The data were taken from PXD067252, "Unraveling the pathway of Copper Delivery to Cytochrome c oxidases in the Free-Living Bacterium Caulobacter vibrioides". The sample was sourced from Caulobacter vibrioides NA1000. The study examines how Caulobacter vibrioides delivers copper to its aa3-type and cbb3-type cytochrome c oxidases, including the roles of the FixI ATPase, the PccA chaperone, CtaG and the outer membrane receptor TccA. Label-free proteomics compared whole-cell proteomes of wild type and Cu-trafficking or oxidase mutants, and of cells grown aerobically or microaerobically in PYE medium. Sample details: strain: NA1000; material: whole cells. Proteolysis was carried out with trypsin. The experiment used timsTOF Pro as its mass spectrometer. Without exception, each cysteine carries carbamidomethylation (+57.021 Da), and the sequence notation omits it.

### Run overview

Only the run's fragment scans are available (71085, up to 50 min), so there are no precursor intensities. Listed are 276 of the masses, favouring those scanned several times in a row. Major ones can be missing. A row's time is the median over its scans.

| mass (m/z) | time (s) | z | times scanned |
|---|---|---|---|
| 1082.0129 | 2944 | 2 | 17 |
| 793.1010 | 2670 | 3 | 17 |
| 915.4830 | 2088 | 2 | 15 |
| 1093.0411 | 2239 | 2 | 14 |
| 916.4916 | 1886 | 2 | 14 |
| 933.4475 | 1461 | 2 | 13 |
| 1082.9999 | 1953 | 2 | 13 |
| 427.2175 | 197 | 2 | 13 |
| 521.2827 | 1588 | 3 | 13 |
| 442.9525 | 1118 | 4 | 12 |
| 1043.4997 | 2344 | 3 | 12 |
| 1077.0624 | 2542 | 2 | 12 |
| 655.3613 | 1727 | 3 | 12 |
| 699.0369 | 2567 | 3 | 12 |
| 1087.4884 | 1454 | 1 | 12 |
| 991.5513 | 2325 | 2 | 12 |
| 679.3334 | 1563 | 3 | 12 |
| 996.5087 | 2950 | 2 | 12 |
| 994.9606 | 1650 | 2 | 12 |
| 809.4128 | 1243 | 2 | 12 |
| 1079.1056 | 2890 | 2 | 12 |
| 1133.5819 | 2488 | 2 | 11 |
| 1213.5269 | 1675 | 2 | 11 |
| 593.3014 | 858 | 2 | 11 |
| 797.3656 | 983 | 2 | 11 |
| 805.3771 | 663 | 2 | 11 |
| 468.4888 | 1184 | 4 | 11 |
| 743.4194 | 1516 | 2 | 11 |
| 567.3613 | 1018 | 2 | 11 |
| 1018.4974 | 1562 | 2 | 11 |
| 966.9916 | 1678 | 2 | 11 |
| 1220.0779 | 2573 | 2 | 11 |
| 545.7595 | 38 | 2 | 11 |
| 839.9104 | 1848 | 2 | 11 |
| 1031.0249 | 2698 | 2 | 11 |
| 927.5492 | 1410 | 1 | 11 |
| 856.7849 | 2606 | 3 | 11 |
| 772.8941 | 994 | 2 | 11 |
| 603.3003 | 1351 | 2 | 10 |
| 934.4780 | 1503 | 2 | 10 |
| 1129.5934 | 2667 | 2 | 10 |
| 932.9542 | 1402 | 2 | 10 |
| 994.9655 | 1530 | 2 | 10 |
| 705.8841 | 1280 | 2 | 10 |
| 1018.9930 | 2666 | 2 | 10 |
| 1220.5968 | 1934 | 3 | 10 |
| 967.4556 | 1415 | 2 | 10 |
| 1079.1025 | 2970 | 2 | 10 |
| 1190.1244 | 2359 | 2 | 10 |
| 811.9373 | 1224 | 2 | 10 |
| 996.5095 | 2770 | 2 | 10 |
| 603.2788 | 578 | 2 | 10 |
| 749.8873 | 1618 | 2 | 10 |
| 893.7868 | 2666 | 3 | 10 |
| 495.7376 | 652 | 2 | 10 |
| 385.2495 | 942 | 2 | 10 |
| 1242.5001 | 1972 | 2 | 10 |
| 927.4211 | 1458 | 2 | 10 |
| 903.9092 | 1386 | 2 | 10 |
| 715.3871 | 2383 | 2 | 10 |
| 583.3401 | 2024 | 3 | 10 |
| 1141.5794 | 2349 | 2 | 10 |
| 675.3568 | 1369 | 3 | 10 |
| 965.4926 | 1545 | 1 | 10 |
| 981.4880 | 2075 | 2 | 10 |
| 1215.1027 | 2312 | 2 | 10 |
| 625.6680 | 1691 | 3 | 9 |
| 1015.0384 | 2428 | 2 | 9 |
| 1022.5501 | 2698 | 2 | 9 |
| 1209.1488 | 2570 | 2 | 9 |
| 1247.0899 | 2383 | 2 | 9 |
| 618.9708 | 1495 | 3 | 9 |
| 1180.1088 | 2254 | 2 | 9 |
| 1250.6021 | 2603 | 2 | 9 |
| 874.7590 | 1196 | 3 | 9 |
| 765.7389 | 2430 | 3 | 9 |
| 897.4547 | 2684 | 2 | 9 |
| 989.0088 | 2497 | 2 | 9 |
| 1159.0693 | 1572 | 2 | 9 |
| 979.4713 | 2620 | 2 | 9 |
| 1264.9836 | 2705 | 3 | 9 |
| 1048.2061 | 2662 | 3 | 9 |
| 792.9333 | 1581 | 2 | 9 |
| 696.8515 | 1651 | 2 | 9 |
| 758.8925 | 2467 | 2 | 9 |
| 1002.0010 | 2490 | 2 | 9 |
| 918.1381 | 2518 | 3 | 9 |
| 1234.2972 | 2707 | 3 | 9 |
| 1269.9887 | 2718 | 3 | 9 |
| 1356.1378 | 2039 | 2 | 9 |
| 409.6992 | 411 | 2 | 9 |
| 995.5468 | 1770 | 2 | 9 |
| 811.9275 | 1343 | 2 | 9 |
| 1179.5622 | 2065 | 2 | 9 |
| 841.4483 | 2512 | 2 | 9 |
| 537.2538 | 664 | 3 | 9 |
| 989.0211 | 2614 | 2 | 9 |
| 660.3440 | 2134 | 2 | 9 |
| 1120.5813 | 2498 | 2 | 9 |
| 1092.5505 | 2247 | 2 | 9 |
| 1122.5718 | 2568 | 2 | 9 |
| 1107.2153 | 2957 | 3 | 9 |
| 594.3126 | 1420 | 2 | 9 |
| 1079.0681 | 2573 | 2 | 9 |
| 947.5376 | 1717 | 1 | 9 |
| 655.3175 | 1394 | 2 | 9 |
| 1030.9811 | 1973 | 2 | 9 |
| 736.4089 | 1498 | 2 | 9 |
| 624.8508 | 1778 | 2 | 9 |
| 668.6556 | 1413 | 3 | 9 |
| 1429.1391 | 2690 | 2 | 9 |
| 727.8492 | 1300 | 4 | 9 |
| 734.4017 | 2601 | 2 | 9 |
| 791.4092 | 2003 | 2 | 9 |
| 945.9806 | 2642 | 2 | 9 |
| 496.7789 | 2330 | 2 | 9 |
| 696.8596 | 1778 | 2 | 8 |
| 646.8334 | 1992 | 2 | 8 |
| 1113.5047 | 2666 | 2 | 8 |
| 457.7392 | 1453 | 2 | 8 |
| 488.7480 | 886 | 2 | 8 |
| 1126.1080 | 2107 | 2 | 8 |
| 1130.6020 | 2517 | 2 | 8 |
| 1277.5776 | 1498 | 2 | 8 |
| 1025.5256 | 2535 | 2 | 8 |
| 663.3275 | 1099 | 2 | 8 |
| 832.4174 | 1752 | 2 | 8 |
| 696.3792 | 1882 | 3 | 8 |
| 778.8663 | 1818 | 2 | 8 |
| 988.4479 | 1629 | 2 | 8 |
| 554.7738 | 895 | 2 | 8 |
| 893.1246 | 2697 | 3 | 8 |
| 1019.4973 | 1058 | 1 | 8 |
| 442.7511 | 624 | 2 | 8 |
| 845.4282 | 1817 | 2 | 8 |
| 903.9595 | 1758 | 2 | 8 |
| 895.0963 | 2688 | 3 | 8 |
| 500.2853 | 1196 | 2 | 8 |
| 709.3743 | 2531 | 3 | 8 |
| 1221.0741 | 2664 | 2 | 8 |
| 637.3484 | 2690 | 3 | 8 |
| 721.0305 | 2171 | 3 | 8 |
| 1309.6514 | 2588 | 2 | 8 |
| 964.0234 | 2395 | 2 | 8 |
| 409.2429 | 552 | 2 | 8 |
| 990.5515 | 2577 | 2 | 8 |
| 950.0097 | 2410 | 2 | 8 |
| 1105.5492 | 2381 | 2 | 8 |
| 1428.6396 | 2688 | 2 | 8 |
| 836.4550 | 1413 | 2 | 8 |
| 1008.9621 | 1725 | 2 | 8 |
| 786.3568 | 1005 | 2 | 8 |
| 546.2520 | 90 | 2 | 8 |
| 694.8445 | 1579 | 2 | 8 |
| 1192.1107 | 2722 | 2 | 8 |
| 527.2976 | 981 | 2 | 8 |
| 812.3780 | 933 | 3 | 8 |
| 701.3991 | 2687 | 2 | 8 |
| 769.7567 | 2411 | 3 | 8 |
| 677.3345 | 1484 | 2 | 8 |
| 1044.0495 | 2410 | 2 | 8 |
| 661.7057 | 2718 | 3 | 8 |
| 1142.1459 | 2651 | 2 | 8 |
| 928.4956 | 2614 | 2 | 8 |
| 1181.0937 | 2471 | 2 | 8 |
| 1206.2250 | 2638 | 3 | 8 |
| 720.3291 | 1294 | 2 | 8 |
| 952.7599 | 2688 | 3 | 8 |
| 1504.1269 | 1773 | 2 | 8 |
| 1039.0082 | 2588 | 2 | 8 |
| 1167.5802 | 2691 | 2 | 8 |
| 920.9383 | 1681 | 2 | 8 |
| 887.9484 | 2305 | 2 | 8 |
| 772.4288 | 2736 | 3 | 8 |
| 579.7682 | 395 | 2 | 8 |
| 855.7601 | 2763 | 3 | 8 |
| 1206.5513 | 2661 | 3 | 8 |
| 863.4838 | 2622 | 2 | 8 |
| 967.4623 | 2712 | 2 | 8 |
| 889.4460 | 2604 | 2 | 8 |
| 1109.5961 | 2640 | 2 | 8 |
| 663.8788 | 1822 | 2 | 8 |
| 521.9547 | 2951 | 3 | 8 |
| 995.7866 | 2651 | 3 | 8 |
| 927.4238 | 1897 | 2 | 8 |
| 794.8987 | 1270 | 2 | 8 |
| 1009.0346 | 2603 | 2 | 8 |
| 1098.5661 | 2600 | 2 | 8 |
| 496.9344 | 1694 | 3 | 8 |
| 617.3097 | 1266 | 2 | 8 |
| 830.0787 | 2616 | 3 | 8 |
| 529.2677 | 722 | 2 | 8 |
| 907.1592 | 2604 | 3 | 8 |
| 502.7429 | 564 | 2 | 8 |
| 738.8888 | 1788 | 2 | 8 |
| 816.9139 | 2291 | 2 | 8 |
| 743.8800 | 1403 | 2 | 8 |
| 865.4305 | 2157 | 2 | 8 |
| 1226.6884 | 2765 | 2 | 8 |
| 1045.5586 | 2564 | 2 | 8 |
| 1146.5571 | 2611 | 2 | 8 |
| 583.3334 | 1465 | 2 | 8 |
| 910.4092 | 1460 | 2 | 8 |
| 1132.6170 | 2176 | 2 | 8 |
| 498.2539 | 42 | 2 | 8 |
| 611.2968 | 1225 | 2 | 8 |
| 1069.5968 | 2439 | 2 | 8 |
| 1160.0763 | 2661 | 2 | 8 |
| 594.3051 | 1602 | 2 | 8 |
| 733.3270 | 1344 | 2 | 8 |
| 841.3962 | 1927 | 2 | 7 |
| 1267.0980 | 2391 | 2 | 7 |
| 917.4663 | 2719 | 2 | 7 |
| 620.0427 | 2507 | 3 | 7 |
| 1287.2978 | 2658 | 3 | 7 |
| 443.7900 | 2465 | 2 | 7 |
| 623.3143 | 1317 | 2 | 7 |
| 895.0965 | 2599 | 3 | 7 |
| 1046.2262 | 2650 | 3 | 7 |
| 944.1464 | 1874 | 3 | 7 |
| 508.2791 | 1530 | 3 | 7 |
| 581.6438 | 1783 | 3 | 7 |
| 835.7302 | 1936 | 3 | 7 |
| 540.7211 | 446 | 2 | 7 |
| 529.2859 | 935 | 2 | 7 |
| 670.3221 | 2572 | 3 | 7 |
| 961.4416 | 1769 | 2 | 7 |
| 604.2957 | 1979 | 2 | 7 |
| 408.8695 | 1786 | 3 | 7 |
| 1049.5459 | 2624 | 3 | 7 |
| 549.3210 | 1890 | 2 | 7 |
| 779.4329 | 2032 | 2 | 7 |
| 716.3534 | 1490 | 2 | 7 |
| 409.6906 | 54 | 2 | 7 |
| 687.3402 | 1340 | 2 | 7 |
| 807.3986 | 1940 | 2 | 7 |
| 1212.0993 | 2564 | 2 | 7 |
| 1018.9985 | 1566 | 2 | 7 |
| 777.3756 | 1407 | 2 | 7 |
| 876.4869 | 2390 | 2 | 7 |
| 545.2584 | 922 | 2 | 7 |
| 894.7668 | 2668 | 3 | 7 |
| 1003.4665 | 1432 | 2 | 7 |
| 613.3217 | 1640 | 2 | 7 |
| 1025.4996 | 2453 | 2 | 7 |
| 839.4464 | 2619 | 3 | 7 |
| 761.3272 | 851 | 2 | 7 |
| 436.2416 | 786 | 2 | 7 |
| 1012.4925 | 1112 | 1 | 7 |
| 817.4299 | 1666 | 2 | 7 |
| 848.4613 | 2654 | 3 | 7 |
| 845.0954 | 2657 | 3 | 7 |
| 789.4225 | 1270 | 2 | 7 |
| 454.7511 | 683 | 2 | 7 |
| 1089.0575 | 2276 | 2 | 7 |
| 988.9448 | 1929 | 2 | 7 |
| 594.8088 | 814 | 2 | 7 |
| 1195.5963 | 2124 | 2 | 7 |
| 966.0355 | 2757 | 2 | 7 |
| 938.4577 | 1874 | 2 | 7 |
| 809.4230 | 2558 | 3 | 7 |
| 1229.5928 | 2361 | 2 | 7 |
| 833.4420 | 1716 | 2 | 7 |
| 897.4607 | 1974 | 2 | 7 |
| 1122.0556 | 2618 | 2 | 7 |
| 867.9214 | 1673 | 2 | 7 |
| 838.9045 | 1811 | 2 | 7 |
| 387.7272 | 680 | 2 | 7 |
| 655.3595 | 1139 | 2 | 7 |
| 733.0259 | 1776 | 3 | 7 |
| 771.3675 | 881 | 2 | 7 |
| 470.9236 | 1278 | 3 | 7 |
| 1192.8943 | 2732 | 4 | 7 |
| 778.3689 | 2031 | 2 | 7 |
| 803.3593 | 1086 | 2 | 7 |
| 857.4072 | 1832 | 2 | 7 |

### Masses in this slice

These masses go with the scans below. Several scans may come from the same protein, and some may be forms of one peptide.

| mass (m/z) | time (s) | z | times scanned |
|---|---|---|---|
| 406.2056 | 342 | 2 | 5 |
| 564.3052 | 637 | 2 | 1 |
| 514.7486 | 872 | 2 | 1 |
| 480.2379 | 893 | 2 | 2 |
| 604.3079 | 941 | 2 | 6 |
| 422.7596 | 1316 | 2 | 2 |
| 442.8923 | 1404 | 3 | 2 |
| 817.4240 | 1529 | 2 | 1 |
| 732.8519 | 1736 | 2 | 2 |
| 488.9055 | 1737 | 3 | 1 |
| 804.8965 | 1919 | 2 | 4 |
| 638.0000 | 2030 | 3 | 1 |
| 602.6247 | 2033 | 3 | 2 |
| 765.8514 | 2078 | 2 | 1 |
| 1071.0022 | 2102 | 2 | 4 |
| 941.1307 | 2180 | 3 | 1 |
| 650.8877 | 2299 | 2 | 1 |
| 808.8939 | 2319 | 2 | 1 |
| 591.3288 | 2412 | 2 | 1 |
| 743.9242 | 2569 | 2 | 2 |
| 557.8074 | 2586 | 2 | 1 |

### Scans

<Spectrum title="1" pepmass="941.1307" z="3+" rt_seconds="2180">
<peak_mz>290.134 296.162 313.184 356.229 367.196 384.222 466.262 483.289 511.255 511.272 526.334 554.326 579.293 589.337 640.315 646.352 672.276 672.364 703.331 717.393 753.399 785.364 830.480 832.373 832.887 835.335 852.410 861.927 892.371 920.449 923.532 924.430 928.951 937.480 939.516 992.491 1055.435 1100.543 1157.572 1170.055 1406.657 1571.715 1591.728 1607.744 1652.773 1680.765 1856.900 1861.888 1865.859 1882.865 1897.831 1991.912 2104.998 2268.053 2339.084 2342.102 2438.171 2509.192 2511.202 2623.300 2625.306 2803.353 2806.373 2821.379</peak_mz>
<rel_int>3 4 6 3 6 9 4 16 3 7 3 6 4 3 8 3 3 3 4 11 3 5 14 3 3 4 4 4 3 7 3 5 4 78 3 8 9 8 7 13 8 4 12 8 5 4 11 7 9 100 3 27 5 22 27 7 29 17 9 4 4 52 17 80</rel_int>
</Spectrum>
Assigned peaks:
b3-NH3	296.162
b3	313.184
a4	356.229
b4-NH3	367.196
b4	384.222
b5-NH3	466.262
b5	483.289
y5	511.272
a6	526.334
b6	554.326
y11^2	579.293
y6	640.315
b7	717.393
y7	753.399
b8	830.480
b16-H2O^2	852.410
y9-NH3	920.449
y9	937.480
y10	1100.543
y11	1157.572
y21^2	1170.055
y18	1991.912
y19	2104.998
y20	2268.053
y21	2339.084
y22	2438.171
y23	2509.192
prec	2821.379
Peptide call: QALAVAYLPKDEDSYGYPSLEGAHAR
Certainty: fairly high, 90%
Protein: Glycosyltransferase (CCNA_01065, A0A0H3C5G2)

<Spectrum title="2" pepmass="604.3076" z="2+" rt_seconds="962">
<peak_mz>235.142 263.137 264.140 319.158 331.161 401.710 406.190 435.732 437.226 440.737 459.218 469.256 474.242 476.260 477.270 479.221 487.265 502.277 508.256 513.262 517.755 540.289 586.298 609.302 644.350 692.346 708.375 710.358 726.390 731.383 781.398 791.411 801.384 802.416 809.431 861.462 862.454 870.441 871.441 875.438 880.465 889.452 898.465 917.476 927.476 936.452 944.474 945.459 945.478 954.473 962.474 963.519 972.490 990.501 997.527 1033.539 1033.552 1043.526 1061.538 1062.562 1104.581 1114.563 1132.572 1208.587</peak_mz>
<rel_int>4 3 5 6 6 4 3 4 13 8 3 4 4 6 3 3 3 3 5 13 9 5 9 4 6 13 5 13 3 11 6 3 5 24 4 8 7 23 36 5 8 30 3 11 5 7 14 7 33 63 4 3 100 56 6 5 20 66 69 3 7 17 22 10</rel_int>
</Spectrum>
Assigned peaks:
a2	235.142
b2	263.137
y4	319.158
int. ASTA	331.161
b8^2	401.710
y5	406.190
y10-H2O^2	435.732
y6-H2O	459.218
b4	476.260
b6	644.350
b7	731.383
b8	802.416
a9	861.462
y10-H2O	870.441
b9-H2O	871.441
b9	889.452
y11-H2O	927.476
y11	945.478
b10-H2O	972.490
b10	990.501
a11	1033.539
b11-H2O	1043.526
b11	1061.538
a12	1104.581
b12-H2O	1114.563
b12	1132.572
Peptide call: YVGRPASASTAAG
Certainty: high, 99%
Protein: 2-oxoglutarate dehydrogenase E1 component (sucA, A0A0H3C4B5)

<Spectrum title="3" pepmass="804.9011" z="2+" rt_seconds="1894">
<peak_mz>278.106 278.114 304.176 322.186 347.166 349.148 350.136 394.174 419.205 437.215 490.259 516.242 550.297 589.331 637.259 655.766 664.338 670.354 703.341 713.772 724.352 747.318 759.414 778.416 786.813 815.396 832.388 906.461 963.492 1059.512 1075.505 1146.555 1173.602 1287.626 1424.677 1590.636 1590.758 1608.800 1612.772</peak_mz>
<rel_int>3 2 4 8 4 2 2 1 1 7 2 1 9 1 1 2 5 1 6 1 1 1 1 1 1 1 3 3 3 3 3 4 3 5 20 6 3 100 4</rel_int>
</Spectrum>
Assigned peaks:
b3-H2O	304.176
b3	322.186
y3	347.166
b4-H2O	419.205
b4	437.215
b5	550.297
b6	664.338
y6	703.341
b7-H2O	759.414
y7	832.388
b8	906.461
y9	1059.512
y11	1287.626
y12	1424.677
prec	1608.800
Peptide call: ALHDINLEINEGDR
Certainty: high, 99%
Protein: ABC-type polysaccharide/polyol phosphate transport system, ATPase component (CCNA_00670, A0A0H3C5B4)
Further peaks fit a co-eluting peptide: YNALADQGWVSQQK, charge 2, m/z 804.39; its peaks: b2 278.114, b3 349.148, y4 490.259, y5 589.331, y10 1146.555

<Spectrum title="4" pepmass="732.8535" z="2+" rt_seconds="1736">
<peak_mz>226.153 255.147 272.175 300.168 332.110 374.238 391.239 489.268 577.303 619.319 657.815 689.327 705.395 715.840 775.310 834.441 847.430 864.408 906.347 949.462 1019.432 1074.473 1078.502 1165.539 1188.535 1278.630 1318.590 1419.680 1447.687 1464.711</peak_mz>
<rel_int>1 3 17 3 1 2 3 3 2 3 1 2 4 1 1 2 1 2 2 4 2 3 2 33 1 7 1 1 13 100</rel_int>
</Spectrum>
Assigned peaks:
a2	272.175
b2	300.168
int. SED	332.110
y3	391.239
y5	577.303
y6	705.395
y7	834.441
y8	949.462
b9	1074.473
y9	1078.502
y10	1165.539
y11	1278.630
b11	1318.590
prec	1464.711
Peptide call: WISEDEKADMLK
Certainty: high, 99%
Protein: Glycosyltransferase (CCNA_01065, A0A0H3C5G2)

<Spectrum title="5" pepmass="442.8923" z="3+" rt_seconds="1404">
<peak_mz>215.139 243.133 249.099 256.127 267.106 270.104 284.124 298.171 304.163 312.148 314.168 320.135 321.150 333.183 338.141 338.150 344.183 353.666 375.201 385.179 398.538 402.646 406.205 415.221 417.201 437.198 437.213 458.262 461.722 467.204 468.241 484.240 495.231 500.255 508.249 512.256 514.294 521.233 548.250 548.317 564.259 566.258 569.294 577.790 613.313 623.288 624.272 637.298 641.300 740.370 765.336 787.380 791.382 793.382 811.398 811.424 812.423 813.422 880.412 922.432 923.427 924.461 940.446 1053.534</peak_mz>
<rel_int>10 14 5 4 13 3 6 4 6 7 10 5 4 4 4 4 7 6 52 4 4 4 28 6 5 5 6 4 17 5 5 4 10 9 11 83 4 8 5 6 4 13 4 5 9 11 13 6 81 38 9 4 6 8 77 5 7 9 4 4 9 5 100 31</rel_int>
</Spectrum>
Assigned peaks:
int. TL	215.139
int. LE	243.133
int. EH-H2O	249.099
b3-H2O	256.127
int. EH	267.106
y2	304.163
y5-H2O^2	312.148
int. LEA	314.168
y5^2	321.150
int. TLE	344.183
y3	375.201
y7^2	406.205
int. ATLE	415.221
prec-NH3^3	437.213
y8-H2O^2	461.722
y4-NH3	495.231
y4	512.256
b6-H2O	569.294
y10^2	577.790
y11^2	613.313
y5-H2O	623.288
y5-NH3	624.272
y5	641.300
y6	740.370
y7-H2O	793.382
y7	811.398
y8-H2O	922.432
y8-NH3	923.427
y8	940.446
y9	1053.534
Peptide call: TATLEAVEHAER
Certainty: high, 99%
Protein: DUF883 domain-containing protein (CCNA_03674, A0A0H3CC69)

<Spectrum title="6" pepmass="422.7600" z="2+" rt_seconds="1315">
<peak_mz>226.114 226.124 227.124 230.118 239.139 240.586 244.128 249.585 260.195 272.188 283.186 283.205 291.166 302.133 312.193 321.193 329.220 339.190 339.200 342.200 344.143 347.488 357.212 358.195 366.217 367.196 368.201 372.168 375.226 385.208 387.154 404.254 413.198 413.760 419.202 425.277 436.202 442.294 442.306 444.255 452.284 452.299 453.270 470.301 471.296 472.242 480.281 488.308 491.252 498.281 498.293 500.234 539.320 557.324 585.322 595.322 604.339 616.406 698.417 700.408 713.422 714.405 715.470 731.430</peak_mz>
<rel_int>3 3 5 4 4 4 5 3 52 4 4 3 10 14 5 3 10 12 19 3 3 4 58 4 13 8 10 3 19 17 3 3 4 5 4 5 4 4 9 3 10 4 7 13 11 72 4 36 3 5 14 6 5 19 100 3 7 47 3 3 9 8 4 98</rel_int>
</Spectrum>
Assigned peaks:
int. DK	244.128
y2	260.195
a3	329.220
b3-H2O	339.200
int. LDI	342.200
b3	357.212
y3-NH3	358.195
y6^2	366.217
y3	375.226
prec-H2O^2	413.760
a4	442.306
b4-H2O	452.284
b4-NH3	453.270
b4	470.301
int. DKLD	472.242
y4	488.308
b5	585.322
y5	616.406
b6	698.417
y6-H2O	713.422
y6-NH3	714.405
y6	731.430
Peptide call: LDKLDIK
Certainty: high, 99%
Protein: 2-oxoglutarate dehydrogenase E1 component (sucA, A0A0H3C4B5)

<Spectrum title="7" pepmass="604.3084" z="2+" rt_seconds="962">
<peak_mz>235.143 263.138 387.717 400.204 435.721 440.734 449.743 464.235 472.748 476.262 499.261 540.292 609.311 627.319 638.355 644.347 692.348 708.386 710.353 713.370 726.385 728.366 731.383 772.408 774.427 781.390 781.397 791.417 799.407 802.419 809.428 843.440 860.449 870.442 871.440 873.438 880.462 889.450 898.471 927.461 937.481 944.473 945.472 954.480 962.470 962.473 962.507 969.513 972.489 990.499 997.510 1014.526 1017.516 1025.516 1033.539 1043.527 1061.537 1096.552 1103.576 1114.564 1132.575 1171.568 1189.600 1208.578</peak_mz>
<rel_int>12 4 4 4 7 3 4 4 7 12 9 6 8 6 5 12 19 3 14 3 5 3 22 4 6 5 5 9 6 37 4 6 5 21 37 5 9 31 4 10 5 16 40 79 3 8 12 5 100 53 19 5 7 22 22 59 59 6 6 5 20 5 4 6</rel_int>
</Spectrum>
Same precursor as scan 2 and at about the same time. The peaks in common include scan 2's b6, b7, b8, b9, b10, b11, b12 and y11.
Assigned peaks:
a2	235.143
b2	263.138
y10-H2O^2	435.721
y11-H2O^2	464.235
b4	476.262
b6-NH3	627.319
b6	644.347
b7-H2O	713.370
b7	731.383
a8	774.427
b8	802.419
y10-H2O	870.442
b9-H2O	871.440
b9	889.450
y11-H2O	927.461
y11	945.472
a10	962.507
b10-H2O	972.489
b10	990.499
a11	1033.539
b11-H2O	1043.527
b11	1061.537
b12-H2O	1114.564
b12	1132.575
Peptide call: YVGRPASASTAAG
Certainty: high, 99%
Protein: 2-oxoglutarate dehydrogenase E1 component (sucA, A0A0H3C4B5)

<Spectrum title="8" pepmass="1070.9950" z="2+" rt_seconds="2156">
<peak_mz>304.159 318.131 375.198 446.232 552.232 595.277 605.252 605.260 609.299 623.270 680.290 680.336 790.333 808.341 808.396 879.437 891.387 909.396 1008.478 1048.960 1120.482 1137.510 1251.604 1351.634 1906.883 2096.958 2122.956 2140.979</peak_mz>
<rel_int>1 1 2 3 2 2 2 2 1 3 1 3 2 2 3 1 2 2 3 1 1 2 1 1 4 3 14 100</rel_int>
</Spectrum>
Assigned peaks: no ion series assigned
Peptide call: no confident match

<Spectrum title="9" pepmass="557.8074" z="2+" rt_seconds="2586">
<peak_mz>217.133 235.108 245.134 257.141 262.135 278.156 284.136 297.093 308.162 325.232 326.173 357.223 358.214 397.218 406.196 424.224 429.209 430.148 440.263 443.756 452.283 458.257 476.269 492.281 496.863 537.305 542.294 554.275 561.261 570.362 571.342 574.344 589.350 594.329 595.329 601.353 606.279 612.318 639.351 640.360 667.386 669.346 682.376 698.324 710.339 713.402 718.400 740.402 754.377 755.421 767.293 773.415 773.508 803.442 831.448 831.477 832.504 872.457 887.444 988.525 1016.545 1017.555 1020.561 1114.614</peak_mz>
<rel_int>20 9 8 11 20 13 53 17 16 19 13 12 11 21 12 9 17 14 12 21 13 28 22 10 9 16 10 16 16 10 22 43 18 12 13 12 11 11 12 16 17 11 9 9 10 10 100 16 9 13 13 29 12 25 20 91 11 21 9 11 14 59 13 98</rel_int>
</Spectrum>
Assigned peaks:
y2	262.135
b2	284.136
b3	397.218
int. WLE	429.209
y4-H2O	458.257
y4	476.269
int. WLEL	542.294
y5-H2O	571.342
y5	589.350
b5	639.351
y6	718.400
b6	740.402
y7	831.477
y8	1017.555
prec	1114.614
Peptide call: PWLELTLDK
Certainty: high, 99%
Protein: 2-oxoglutarate dehydrogenase E1 component (sucA, A0A0H3C4B5)

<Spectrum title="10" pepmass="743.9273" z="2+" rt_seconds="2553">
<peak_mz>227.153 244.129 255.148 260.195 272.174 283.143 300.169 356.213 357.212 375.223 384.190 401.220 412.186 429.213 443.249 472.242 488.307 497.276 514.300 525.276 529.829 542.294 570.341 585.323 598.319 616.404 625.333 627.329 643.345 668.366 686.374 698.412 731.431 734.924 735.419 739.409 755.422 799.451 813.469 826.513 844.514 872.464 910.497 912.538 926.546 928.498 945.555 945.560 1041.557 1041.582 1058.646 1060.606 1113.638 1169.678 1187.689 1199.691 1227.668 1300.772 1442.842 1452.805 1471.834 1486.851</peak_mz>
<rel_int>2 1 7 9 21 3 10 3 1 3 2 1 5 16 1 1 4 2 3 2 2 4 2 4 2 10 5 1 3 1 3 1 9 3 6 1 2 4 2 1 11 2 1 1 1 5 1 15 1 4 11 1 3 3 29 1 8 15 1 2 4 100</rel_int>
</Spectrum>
Against scan 6, this peptide measures about 642.33 Da heavier. Recurring here: that scan's y2, y3, y4, y5 and y6. Shifted by that mass: that scan's b5 to 1227.668 (b10 here).
Assigned peaks:
int. DK	244.129
y2	260.195
a2	272.174
b2	300.169
y3-H2O	357.212
y3	375.223
a3	401.220
b3	429.213
int. LTLD	443.249
int. DKLD	472.242
y4	488.307
a4	514.300
y9^2	529.829
b4	542.294
y5	616.404
b5-H2O	625.333
b5	643.345
y6	731.431
prec-H2O^2	734.924
prec-NH3^2	735.419
y7-H2O	826.513
y7	844.514
y8	945.560
y9	1058.646
y10-H2O	1169.678
y10	1187.689
b10	1227.668
y11	1300.772
prec	1486.851
Peptide call: WLELTLDKLDIK
Certainty: high, 99%
Protein: 2-oxoglutarate dehydrogenase E1 component (sucA, A0A0H3C4B5)

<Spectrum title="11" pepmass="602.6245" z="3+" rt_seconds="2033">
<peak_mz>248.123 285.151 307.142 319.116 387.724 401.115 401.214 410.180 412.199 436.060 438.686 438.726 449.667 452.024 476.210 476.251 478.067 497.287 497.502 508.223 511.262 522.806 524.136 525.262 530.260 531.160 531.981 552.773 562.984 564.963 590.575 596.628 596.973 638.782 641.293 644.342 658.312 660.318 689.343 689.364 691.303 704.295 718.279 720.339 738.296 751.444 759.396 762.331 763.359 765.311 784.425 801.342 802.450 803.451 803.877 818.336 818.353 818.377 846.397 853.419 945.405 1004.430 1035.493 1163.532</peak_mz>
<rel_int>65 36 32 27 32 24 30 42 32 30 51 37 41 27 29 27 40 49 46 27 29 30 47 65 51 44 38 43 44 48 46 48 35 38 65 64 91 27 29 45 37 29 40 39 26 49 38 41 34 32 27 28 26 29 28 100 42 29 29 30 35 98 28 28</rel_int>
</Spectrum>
Assigned peaks:
y3	401.214
y4	530.260
prec-H2O^3	596.628
y5-NH3	641.293
y5	658.312
b6	689.364
b7	802.450
y6	818.353
y7	1004.430
Peptide call: FKNADLIWCQEEPR
Certainty: fairly high, 90%
Protein: 2-oxoglutarate dehydrogenase E1 component (sucA, A0A0H3C4B5)

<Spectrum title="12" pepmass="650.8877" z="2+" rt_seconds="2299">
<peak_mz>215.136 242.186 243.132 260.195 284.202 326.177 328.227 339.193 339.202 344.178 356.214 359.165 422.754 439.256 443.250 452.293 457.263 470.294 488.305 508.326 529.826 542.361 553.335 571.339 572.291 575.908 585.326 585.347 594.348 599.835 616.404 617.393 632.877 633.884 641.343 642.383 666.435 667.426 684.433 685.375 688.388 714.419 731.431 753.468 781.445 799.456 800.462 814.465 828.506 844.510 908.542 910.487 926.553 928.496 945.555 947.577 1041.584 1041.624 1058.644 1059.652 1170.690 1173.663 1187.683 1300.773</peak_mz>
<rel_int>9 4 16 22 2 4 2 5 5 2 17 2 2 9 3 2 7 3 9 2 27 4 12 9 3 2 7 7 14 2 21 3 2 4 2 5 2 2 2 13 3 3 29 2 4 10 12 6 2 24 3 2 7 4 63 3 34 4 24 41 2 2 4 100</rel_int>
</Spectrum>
Compared with scan 10, this peptide measures about 186.08 Da lighter. The peaks in common include scan 10's y4, y5, y6, y7, y8, y9, y9^2 and y10. Moved by the same mass: scan 10's b3 to 243.132 (b2 here), b4 to 356.214 (b3 here), b5 to 457.263 (b4 here), b10 to 1041.584 (b9 here).
Assigned peaks:
a2	215.136
y2-H2O	242.186
b2	243.132
y2	260.195
a3	328.227
int. ELT	344.178
b3	356.214
y7^2	422.754
b4-H2O	439.256
int. LTLD	443.250
b4	457.263
y4-H2O	470.294
y4	488.305
y9^2	529.826
y10-H2O^2	585.347
y10^2	594.348
y5	616.404
prec-NH3^2	642.383
b6	685.375
y6	731.431
y7	844.510
b8-H2O	908.542
b8	926.553
y8	945.555
b9	1041.584
y9-NH3	1041.624
y9	1058.644
y10	1187.683
prec	1300.773
Peptide call: LELTLDKLDIK
Certainty: high, 99%
Protein: 2-oxoglutarate dehydrogenase E1 component (sucA, A0A0H3C4B5)

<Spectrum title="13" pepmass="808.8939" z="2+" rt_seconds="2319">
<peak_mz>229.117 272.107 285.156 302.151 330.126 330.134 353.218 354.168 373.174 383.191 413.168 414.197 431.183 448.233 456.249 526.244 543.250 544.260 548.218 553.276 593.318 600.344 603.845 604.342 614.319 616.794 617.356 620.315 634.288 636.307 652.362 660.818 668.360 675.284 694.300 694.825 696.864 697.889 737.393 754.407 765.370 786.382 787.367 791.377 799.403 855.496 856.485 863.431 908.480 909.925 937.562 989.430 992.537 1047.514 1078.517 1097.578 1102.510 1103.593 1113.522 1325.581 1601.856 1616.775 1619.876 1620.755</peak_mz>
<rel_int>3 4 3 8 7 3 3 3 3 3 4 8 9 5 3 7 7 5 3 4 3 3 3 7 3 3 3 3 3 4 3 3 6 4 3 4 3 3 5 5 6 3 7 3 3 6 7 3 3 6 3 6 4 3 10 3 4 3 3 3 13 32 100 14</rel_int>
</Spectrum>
Assigned peaks:
b3	302.151
y4	543.250
y6	787.367
y8	989.430
y9	1102.510
prec	1616.775
Peptide call: VMAVNLDSLMHCAR
Certainty: fairly high, 90%
Protein: D-xylose 1-dehydrogenase (CCNA_02927, A0A0H3CBV4)

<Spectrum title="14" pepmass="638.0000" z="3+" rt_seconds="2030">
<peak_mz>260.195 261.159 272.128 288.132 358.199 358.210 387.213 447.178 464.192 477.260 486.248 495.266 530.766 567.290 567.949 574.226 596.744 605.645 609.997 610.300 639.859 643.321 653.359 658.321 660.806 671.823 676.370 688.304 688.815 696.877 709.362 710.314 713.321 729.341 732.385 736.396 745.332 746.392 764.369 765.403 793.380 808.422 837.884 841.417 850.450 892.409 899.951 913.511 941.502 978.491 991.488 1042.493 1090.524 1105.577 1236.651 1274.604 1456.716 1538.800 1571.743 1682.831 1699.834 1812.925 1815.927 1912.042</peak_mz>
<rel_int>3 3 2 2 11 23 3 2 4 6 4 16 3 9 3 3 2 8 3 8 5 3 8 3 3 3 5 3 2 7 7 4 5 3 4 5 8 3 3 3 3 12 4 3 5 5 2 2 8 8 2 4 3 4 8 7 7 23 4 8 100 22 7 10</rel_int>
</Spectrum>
Assigned peaks:
y2	261.159
y3	358.210
b6^2	387.213
int. DHPN	464.192
y4-H2O	477.260
y8^2	486.248
y4	495.266
y5	610.300
b5	676.370
y12^2	696.877
y6	709.362
y7	808.422
y14-H2O^2	841.417
a8	913.511
b8	941.502
y11	1236.651
y14-NH3	1682.831
y14	1699.834
y15	1812.925
Peptide call: VICFRPPAYVVDHPNK
Certainty: high, 99%
Protein: Glycosyltransferase (CCNA_01065, A0A0H3C5G2)

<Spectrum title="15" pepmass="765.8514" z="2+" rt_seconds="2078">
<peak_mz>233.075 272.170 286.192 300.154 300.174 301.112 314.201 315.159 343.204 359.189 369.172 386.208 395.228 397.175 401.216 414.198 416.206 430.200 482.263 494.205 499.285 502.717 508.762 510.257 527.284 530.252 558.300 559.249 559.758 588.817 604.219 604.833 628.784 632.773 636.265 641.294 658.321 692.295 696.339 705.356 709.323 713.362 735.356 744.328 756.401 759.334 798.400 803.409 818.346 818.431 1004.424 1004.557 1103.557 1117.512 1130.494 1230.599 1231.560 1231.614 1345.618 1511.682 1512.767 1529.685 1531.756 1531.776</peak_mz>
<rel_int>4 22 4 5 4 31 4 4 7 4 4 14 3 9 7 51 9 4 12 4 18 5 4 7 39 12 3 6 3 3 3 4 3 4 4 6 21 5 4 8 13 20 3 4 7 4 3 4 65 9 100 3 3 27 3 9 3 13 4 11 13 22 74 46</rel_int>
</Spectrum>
Against scan 11, this peptide measures about 275.16 Da lighter. Shared peaks include scan 11's y3, y4, y5, y6 and y7. Shifted by that mass: scan 11's b6 to 414.198 (b4 here), b7 to 527.284 (b5 here).
Assigned peaks:
y2	272.170
int. ADL	300.154
b3	301.112
b4-NH3	397.175
y3	401.216
b4	414.198
y7-NH3^2	494.205
a5	499.285
y7^2	502.717
b5-NH3	510.257
b5	527.284
y4	530.252
y8^2	559.249
int. WCQE	604.219
y5-NH3	641.294
y5	658.321
b6-NH3	696.339
b6	713.362
y6	818.346
y7	1004.424
y8	1117.512
b9	1130.494
y9	1230.599
y10	1345.618
Peptide call: NADLIWCQEEPR
Certainty: high, 99%
Protein: 2-oxoglutarate dehydrogenase E1 component (sucA, A0A0H3C4B5)

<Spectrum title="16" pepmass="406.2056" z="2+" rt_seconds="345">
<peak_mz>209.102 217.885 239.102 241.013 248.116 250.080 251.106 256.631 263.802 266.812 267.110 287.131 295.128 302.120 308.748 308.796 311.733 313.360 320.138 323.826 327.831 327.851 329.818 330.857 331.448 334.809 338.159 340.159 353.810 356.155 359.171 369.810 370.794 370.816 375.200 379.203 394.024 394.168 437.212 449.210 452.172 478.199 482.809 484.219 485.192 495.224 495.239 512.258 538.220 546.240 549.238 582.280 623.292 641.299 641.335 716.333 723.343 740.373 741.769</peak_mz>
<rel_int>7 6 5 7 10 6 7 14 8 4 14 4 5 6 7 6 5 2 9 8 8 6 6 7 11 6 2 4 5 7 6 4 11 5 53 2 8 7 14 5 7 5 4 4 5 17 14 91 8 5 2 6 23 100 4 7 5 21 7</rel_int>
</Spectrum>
Compared with scan 5, the neutral mass is about 515.26 Da lighter. Recurring here: scan 5's y3, y4, y5 and y6.
Assigned peaks:
int. HA	209.102
y4-NH3^2	248.116
y4^2	256.631
int. EH	267.110
y2-NH3	287.131
y3	375.200
b4	437.212
y4-NH3	495.224
y4	512.258
y5-H2O	623.292
y5	641.299
y6-NH3	723.343
y6	740.373
Peptide call: AVEHAER
Certainty: fairly high, 95%
Protein: DUF883 domain-containing protein (CCNA_03674, A0A0H3CC69)

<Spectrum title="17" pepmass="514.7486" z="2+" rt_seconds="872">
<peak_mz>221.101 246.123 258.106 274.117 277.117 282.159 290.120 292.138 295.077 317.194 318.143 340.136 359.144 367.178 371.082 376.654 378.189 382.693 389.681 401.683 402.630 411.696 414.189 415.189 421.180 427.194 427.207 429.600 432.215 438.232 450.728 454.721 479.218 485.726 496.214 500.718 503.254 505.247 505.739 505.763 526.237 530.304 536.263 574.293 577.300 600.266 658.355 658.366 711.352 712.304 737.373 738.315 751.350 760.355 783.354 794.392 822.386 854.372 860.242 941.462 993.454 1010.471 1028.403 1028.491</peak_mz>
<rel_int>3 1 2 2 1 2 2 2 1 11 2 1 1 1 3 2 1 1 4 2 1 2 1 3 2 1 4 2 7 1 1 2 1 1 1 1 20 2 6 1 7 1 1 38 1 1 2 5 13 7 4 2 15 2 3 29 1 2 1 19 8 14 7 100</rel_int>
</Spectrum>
Assigned peaks:
int. T(-h2o)H	221.101
int. AAD	258.106
int. T(-h2o)HA	292.138
y3	317.194
b3	318.143
y4-NH3	415.189
y4	432.215
y5	503.254
prec-H2O^2	505.739
b5	526.237
y6	574.293
y7	711.352
b7	712.304
b8	783.354
y8	794.392
b9	854.372
y9	941.462
prec	1028.491
Peptide call: SFT(-h2o)HAADAAR
Certainty: fairly high, 90%
Protein: DUF883 domain-containing protein (CCNA_03674, A0A0H3CC69)

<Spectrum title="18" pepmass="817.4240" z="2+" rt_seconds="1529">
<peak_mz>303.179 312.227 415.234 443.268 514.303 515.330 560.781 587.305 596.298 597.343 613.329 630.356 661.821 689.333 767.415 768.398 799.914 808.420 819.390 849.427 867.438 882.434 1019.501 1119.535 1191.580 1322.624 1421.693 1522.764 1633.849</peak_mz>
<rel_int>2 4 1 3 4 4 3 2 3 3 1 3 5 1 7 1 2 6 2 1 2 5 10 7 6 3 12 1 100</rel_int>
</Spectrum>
Assigned peaks:
y2	303.179
b3	312.227
b4	443.268
b5	514.303
y4	515.330
y9^2	560.781
y10^2	596.298
b6-H2O	597.343
y5-NH3	613.329
y5	630.356
y11^2	661.821
y6	767.415
prec-H2O^2	808.420
b8-H2O	849.427
b8	867.438
y7	882.434
y8	1019.501
b10	1119.535
y10	1191.580
y11	1322.624
y12	1421.693
prec	1633.849
Peptide call: IVVMATHDHDLVQR
Certainty: high, 99%
Protein: ABC-type polysaccharide/polyol phosphate transport system, ATPase component (CCNA_00670, A0A0H3C5B4)

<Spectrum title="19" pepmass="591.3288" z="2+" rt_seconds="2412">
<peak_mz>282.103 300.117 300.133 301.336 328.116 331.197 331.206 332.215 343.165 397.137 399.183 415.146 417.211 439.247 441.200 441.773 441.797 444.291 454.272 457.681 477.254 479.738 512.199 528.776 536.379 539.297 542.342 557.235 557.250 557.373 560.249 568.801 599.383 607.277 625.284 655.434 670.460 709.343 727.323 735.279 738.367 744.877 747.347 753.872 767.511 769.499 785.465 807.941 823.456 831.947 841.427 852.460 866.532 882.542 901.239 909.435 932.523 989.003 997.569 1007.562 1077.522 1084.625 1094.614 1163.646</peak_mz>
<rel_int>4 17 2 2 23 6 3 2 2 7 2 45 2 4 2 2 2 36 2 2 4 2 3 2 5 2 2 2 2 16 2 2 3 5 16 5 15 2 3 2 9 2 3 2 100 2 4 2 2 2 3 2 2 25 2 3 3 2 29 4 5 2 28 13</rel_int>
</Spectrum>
Assigned peaks:
b3-H2O	282.103
b3	300.117
int. PDD	328.116
y3	331.206
b4-H2O	397.137
b4	415.146
int. DDPL	441.200
y8^2	441.773
y4	444.291
b5	512.199
int. PLILV	536.379
y10-NH3^2	539.297
y5	557.373
b6-H2O	607.277
b6	625.284
y6	670.460
b7	738.367
y7	767.511
y8	882.542
b9-H2O	932.523
y9	997.569
y10	1094.614
Peptide call: SPDDPLILVGR
Certainty: high, 99%
Protein: Ribosome maturation factor RimM (rimM, Q9A2B4)

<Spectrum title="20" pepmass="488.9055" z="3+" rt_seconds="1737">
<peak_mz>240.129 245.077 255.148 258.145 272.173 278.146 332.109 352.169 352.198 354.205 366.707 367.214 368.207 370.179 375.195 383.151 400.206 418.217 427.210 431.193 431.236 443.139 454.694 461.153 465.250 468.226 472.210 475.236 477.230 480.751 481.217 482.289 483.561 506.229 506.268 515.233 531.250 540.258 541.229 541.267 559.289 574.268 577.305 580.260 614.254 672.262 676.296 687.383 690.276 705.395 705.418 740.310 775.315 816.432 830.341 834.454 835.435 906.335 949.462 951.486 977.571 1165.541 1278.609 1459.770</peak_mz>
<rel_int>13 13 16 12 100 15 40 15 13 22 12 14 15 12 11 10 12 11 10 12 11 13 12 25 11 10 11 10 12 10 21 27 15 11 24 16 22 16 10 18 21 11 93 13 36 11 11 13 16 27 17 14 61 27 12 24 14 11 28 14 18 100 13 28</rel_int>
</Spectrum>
The same neutral mass as scan 4, at another charge and at about the same time. Recurring here: scan 4's y5, y6, y7, y8, y10 and y11.
Assigned peaks:
a2	272.173
int. SED	332.109
int. ADML	431.193
int. SEDE	461.153
y8^2	475.236
y4	506.268
y9-NH3^2	531.250
y5-H2O	559.289
y10-H2O^2	574.268
y5	577.305
y6-H2O	687.383
y6	705.395
y7-H2O	816.432
y7	834.454
y8	949.462
y10	1165.541
y11	1278.609
Peptide call: WISEDEKADMLK
Certainty: high, 99%
Protein: Glycosyltransferase (CCNA_01065, A0A0H3C5G2)

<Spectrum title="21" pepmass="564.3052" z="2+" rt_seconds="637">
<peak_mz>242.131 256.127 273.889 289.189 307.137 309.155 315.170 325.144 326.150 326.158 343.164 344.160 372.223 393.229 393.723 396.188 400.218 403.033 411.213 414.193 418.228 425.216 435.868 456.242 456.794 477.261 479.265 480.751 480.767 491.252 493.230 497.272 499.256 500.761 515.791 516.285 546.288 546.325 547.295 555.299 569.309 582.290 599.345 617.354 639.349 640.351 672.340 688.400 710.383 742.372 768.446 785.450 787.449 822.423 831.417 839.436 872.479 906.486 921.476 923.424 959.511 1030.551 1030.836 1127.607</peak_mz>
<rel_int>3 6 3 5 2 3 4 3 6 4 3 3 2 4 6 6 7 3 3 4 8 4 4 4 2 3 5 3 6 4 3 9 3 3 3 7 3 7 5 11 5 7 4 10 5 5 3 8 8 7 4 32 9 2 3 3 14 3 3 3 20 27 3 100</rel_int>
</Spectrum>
Assigned peaks:
b3	256.127
y3	289.189
b4	343.164
y8^2	393.229
y4-H2O	400.218
b9-H2O^2	411.213
y4	418.228
b11^2	491.252
int. PAAKE	497.272
y5	546.325
prec-H2O^2	555.299
b7	582.290
y6-H2O	599.345
y6	617.354
y7	688.400
b8	710.383
y8	785.450
b9	839.436
y9	872.479
y10	959.511
y11	1030.551
prec	1127.607
Peptide call: PASSPAAKEAAK
Certainty: high, 99%
Protein: DUF883 domain-containing protein (CCNA_03674, A0A0H3CC69)

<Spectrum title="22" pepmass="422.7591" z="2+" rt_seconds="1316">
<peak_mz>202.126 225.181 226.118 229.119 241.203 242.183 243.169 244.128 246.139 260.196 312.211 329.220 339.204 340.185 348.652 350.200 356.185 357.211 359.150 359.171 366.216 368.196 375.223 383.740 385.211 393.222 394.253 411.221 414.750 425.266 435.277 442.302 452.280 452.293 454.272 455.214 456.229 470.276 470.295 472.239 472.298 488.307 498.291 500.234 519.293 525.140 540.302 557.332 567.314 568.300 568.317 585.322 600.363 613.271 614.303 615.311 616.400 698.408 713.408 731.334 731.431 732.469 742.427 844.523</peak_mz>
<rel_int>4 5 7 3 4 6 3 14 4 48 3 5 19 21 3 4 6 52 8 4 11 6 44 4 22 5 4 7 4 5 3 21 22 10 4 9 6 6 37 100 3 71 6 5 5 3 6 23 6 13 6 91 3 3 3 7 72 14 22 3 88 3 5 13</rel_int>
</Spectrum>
Same precursor as scan 6 and at about the same time. Shared peaks include that scan's b5, b6, y2, y3, y4, y5, y6 and y6^2.
Assigned peaks:
b2	229.119
y2-NH3	243.169
int. DK	244.128
y2	260.196
a3	329.220
b3-H2O	339.204
b3-NH3	340.185
b3	357.211
y6^2	366.216
y3	375.223
a4	442.302
b4	470.295
int. DKLD	472.239
y4	488.307
a5	557.332
b5-H2O	567.314
b5-NH3	568.300
b5	585.322
y5	616.400
b6	698.408
y6-H2O	713.408
y6	731.431
Peptide call: LDKLDIK
Certainty: high, 99%
Protein: 2-oxoglutarate dehydrogenase E1 component (sucA, A0A0H3C4B5)

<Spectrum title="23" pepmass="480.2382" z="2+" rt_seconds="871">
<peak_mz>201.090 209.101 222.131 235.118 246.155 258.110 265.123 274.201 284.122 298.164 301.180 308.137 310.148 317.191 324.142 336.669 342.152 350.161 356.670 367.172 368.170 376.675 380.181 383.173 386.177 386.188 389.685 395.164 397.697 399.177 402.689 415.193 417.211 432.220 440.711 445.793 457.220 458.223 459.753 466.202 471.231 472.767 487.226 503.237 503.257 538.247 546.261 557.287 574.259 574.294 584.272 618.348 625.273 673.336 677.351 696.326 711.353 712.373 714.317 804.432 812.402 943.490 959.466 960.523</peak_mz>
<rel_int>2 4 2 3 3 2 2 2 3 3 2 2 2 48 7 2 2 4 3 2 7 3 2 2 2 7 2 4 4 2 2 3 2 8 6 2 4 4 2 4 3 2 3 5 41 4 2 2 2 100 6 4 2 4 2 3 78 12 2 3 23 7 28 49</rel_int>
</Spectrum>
Relative to scan 17, the neutral mass is about 69.02 Da lighter. Shared peaks include that scan's y3, y4, y5, y6 and y7. Moved by the same mass: scan 17's b5 to 457.220 (b4 here), b8 to 714.317 (b7 here).
Assigned peaks:
y2	246.155
int. AAD	258.110
y3	317.191
b3-H2O	368.170
b3	386.177
int. HAAD	395.164
y8-H2O^2	397.697
y4-NH3	415.193
y4	432.220
b4	457.220
prec-H2O^2	471.231
y5	503.257
y6	574.294
b6-H2O	625.273
y7	711.353
b7	714.317
y8	812.402
prec	959.466
Peptide call: FTHAADAAR
Certainty: high, 99%
Protein: DUF883 domain-containing protein (CCNA_03674, A0A0H3CC69)

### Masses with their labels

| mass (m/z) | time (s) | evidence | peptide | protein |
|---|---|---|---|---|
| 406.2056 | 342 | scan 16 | AVEHAER | DUF883 domain-containing protein (A0A0H3CC69) |
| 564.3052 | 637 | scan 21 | PASSPAAKEAAK | DUF883 domain-containing protein (A0A0H3CC69) |
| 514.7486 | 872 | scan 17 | SFT(-h2o)HAADAAR | DUF883 domain-containing protein (A0A0H3CC69) |
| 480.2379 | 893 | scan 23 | FTHAADAAR | DUF883 domain-containing protein (A0A0H3CC69) |
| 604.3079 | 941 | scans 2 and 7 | YVGRPASASTAAG | sucA |
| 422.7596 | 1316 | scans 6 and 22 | LDKLDIK | sucA |
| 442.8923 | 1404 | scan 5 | TATLEAVEHAER | DUF883 domain-containing protein (A0A0H3CC69) |
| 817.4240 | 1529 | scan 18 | IVVMATHDHDLVQR | ABC-type polysaccharide/polyol phosphate transport system, ATPase component (A0A0H3C5B4) |
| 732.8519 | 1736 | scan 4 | WISEDEKADMLK | Glycosyltransferase (A0A0H3C5G2) |
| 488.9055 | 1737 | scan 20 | WISEDEKADMLK | Glycosyltransferase (A0A0H3C5G2) |
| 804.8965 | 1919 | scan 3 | ALHDINLEINEGDR | ABC-type polysaccharide/polyol phosphate transport system, ATPase component (A0A0H3C5B4) |
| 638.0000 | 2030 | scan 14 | VICFRPPAYVVDHPNK | Glycosyltransferase (A0A0H3C5G2) |
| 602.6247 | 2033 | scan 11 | FKNADLIWCQEEPR | sucA |
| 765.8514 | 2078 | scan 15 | NADLIWCQEEPR | sucA |
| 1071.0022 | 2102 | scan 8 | not assigned | - |
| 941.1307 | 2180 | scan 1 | QALAVAYLPKDEDSYGYPSLEGAHAR | Glycosyltransferase (A0A0H3C5G2) |
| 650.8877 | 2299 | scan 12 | LELTLDKLDIK | sucA |
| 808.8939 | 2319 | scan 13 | VMAVNLDSLMHCAR | D-xylose 1-dehydrogenase (A0A0H3CBV4) |
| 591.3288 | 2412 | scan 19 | SPDDPLILVGR | rimM |
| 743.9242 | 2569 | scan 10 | WLELTLDKLDIK | sucA |
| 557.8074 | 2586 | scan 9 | PWLELTLDK | sucA |

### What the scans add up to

- Scans 1, 4, 14 and 20: 3 peptides of Glycosyltransferase (CCNA_01065, A0A0H3C5G2). These scans cover residues 68-83 and 235-272 of its 345 residues.
- Scans 2, 6, 7, 9, 10, 11, 12, 15 and 22: 7 peptides of 2-oxoglutarate dehydrogenase E1 component (sucA, A0A0H3C4B5). These scans cover residues 916-929, 939-951 and 957-969 of its 987 residues.
- Scans 3 and 18: 2 peptides of ABC-type polysaccharide/polyol phosphate transport system, ATPase component (CCNA_00670, A0A0H3C5B4). These scans cover residues 49-62 and 206-219 of its 250 residues.
- Scans 5, 16, 17, 21 and 23: 5 peptides of DUF883 domain-containing protein (CCNA_03674, A0A0H3CC69). These scans cover residues 2-13 and 16-37 of its 114 residues.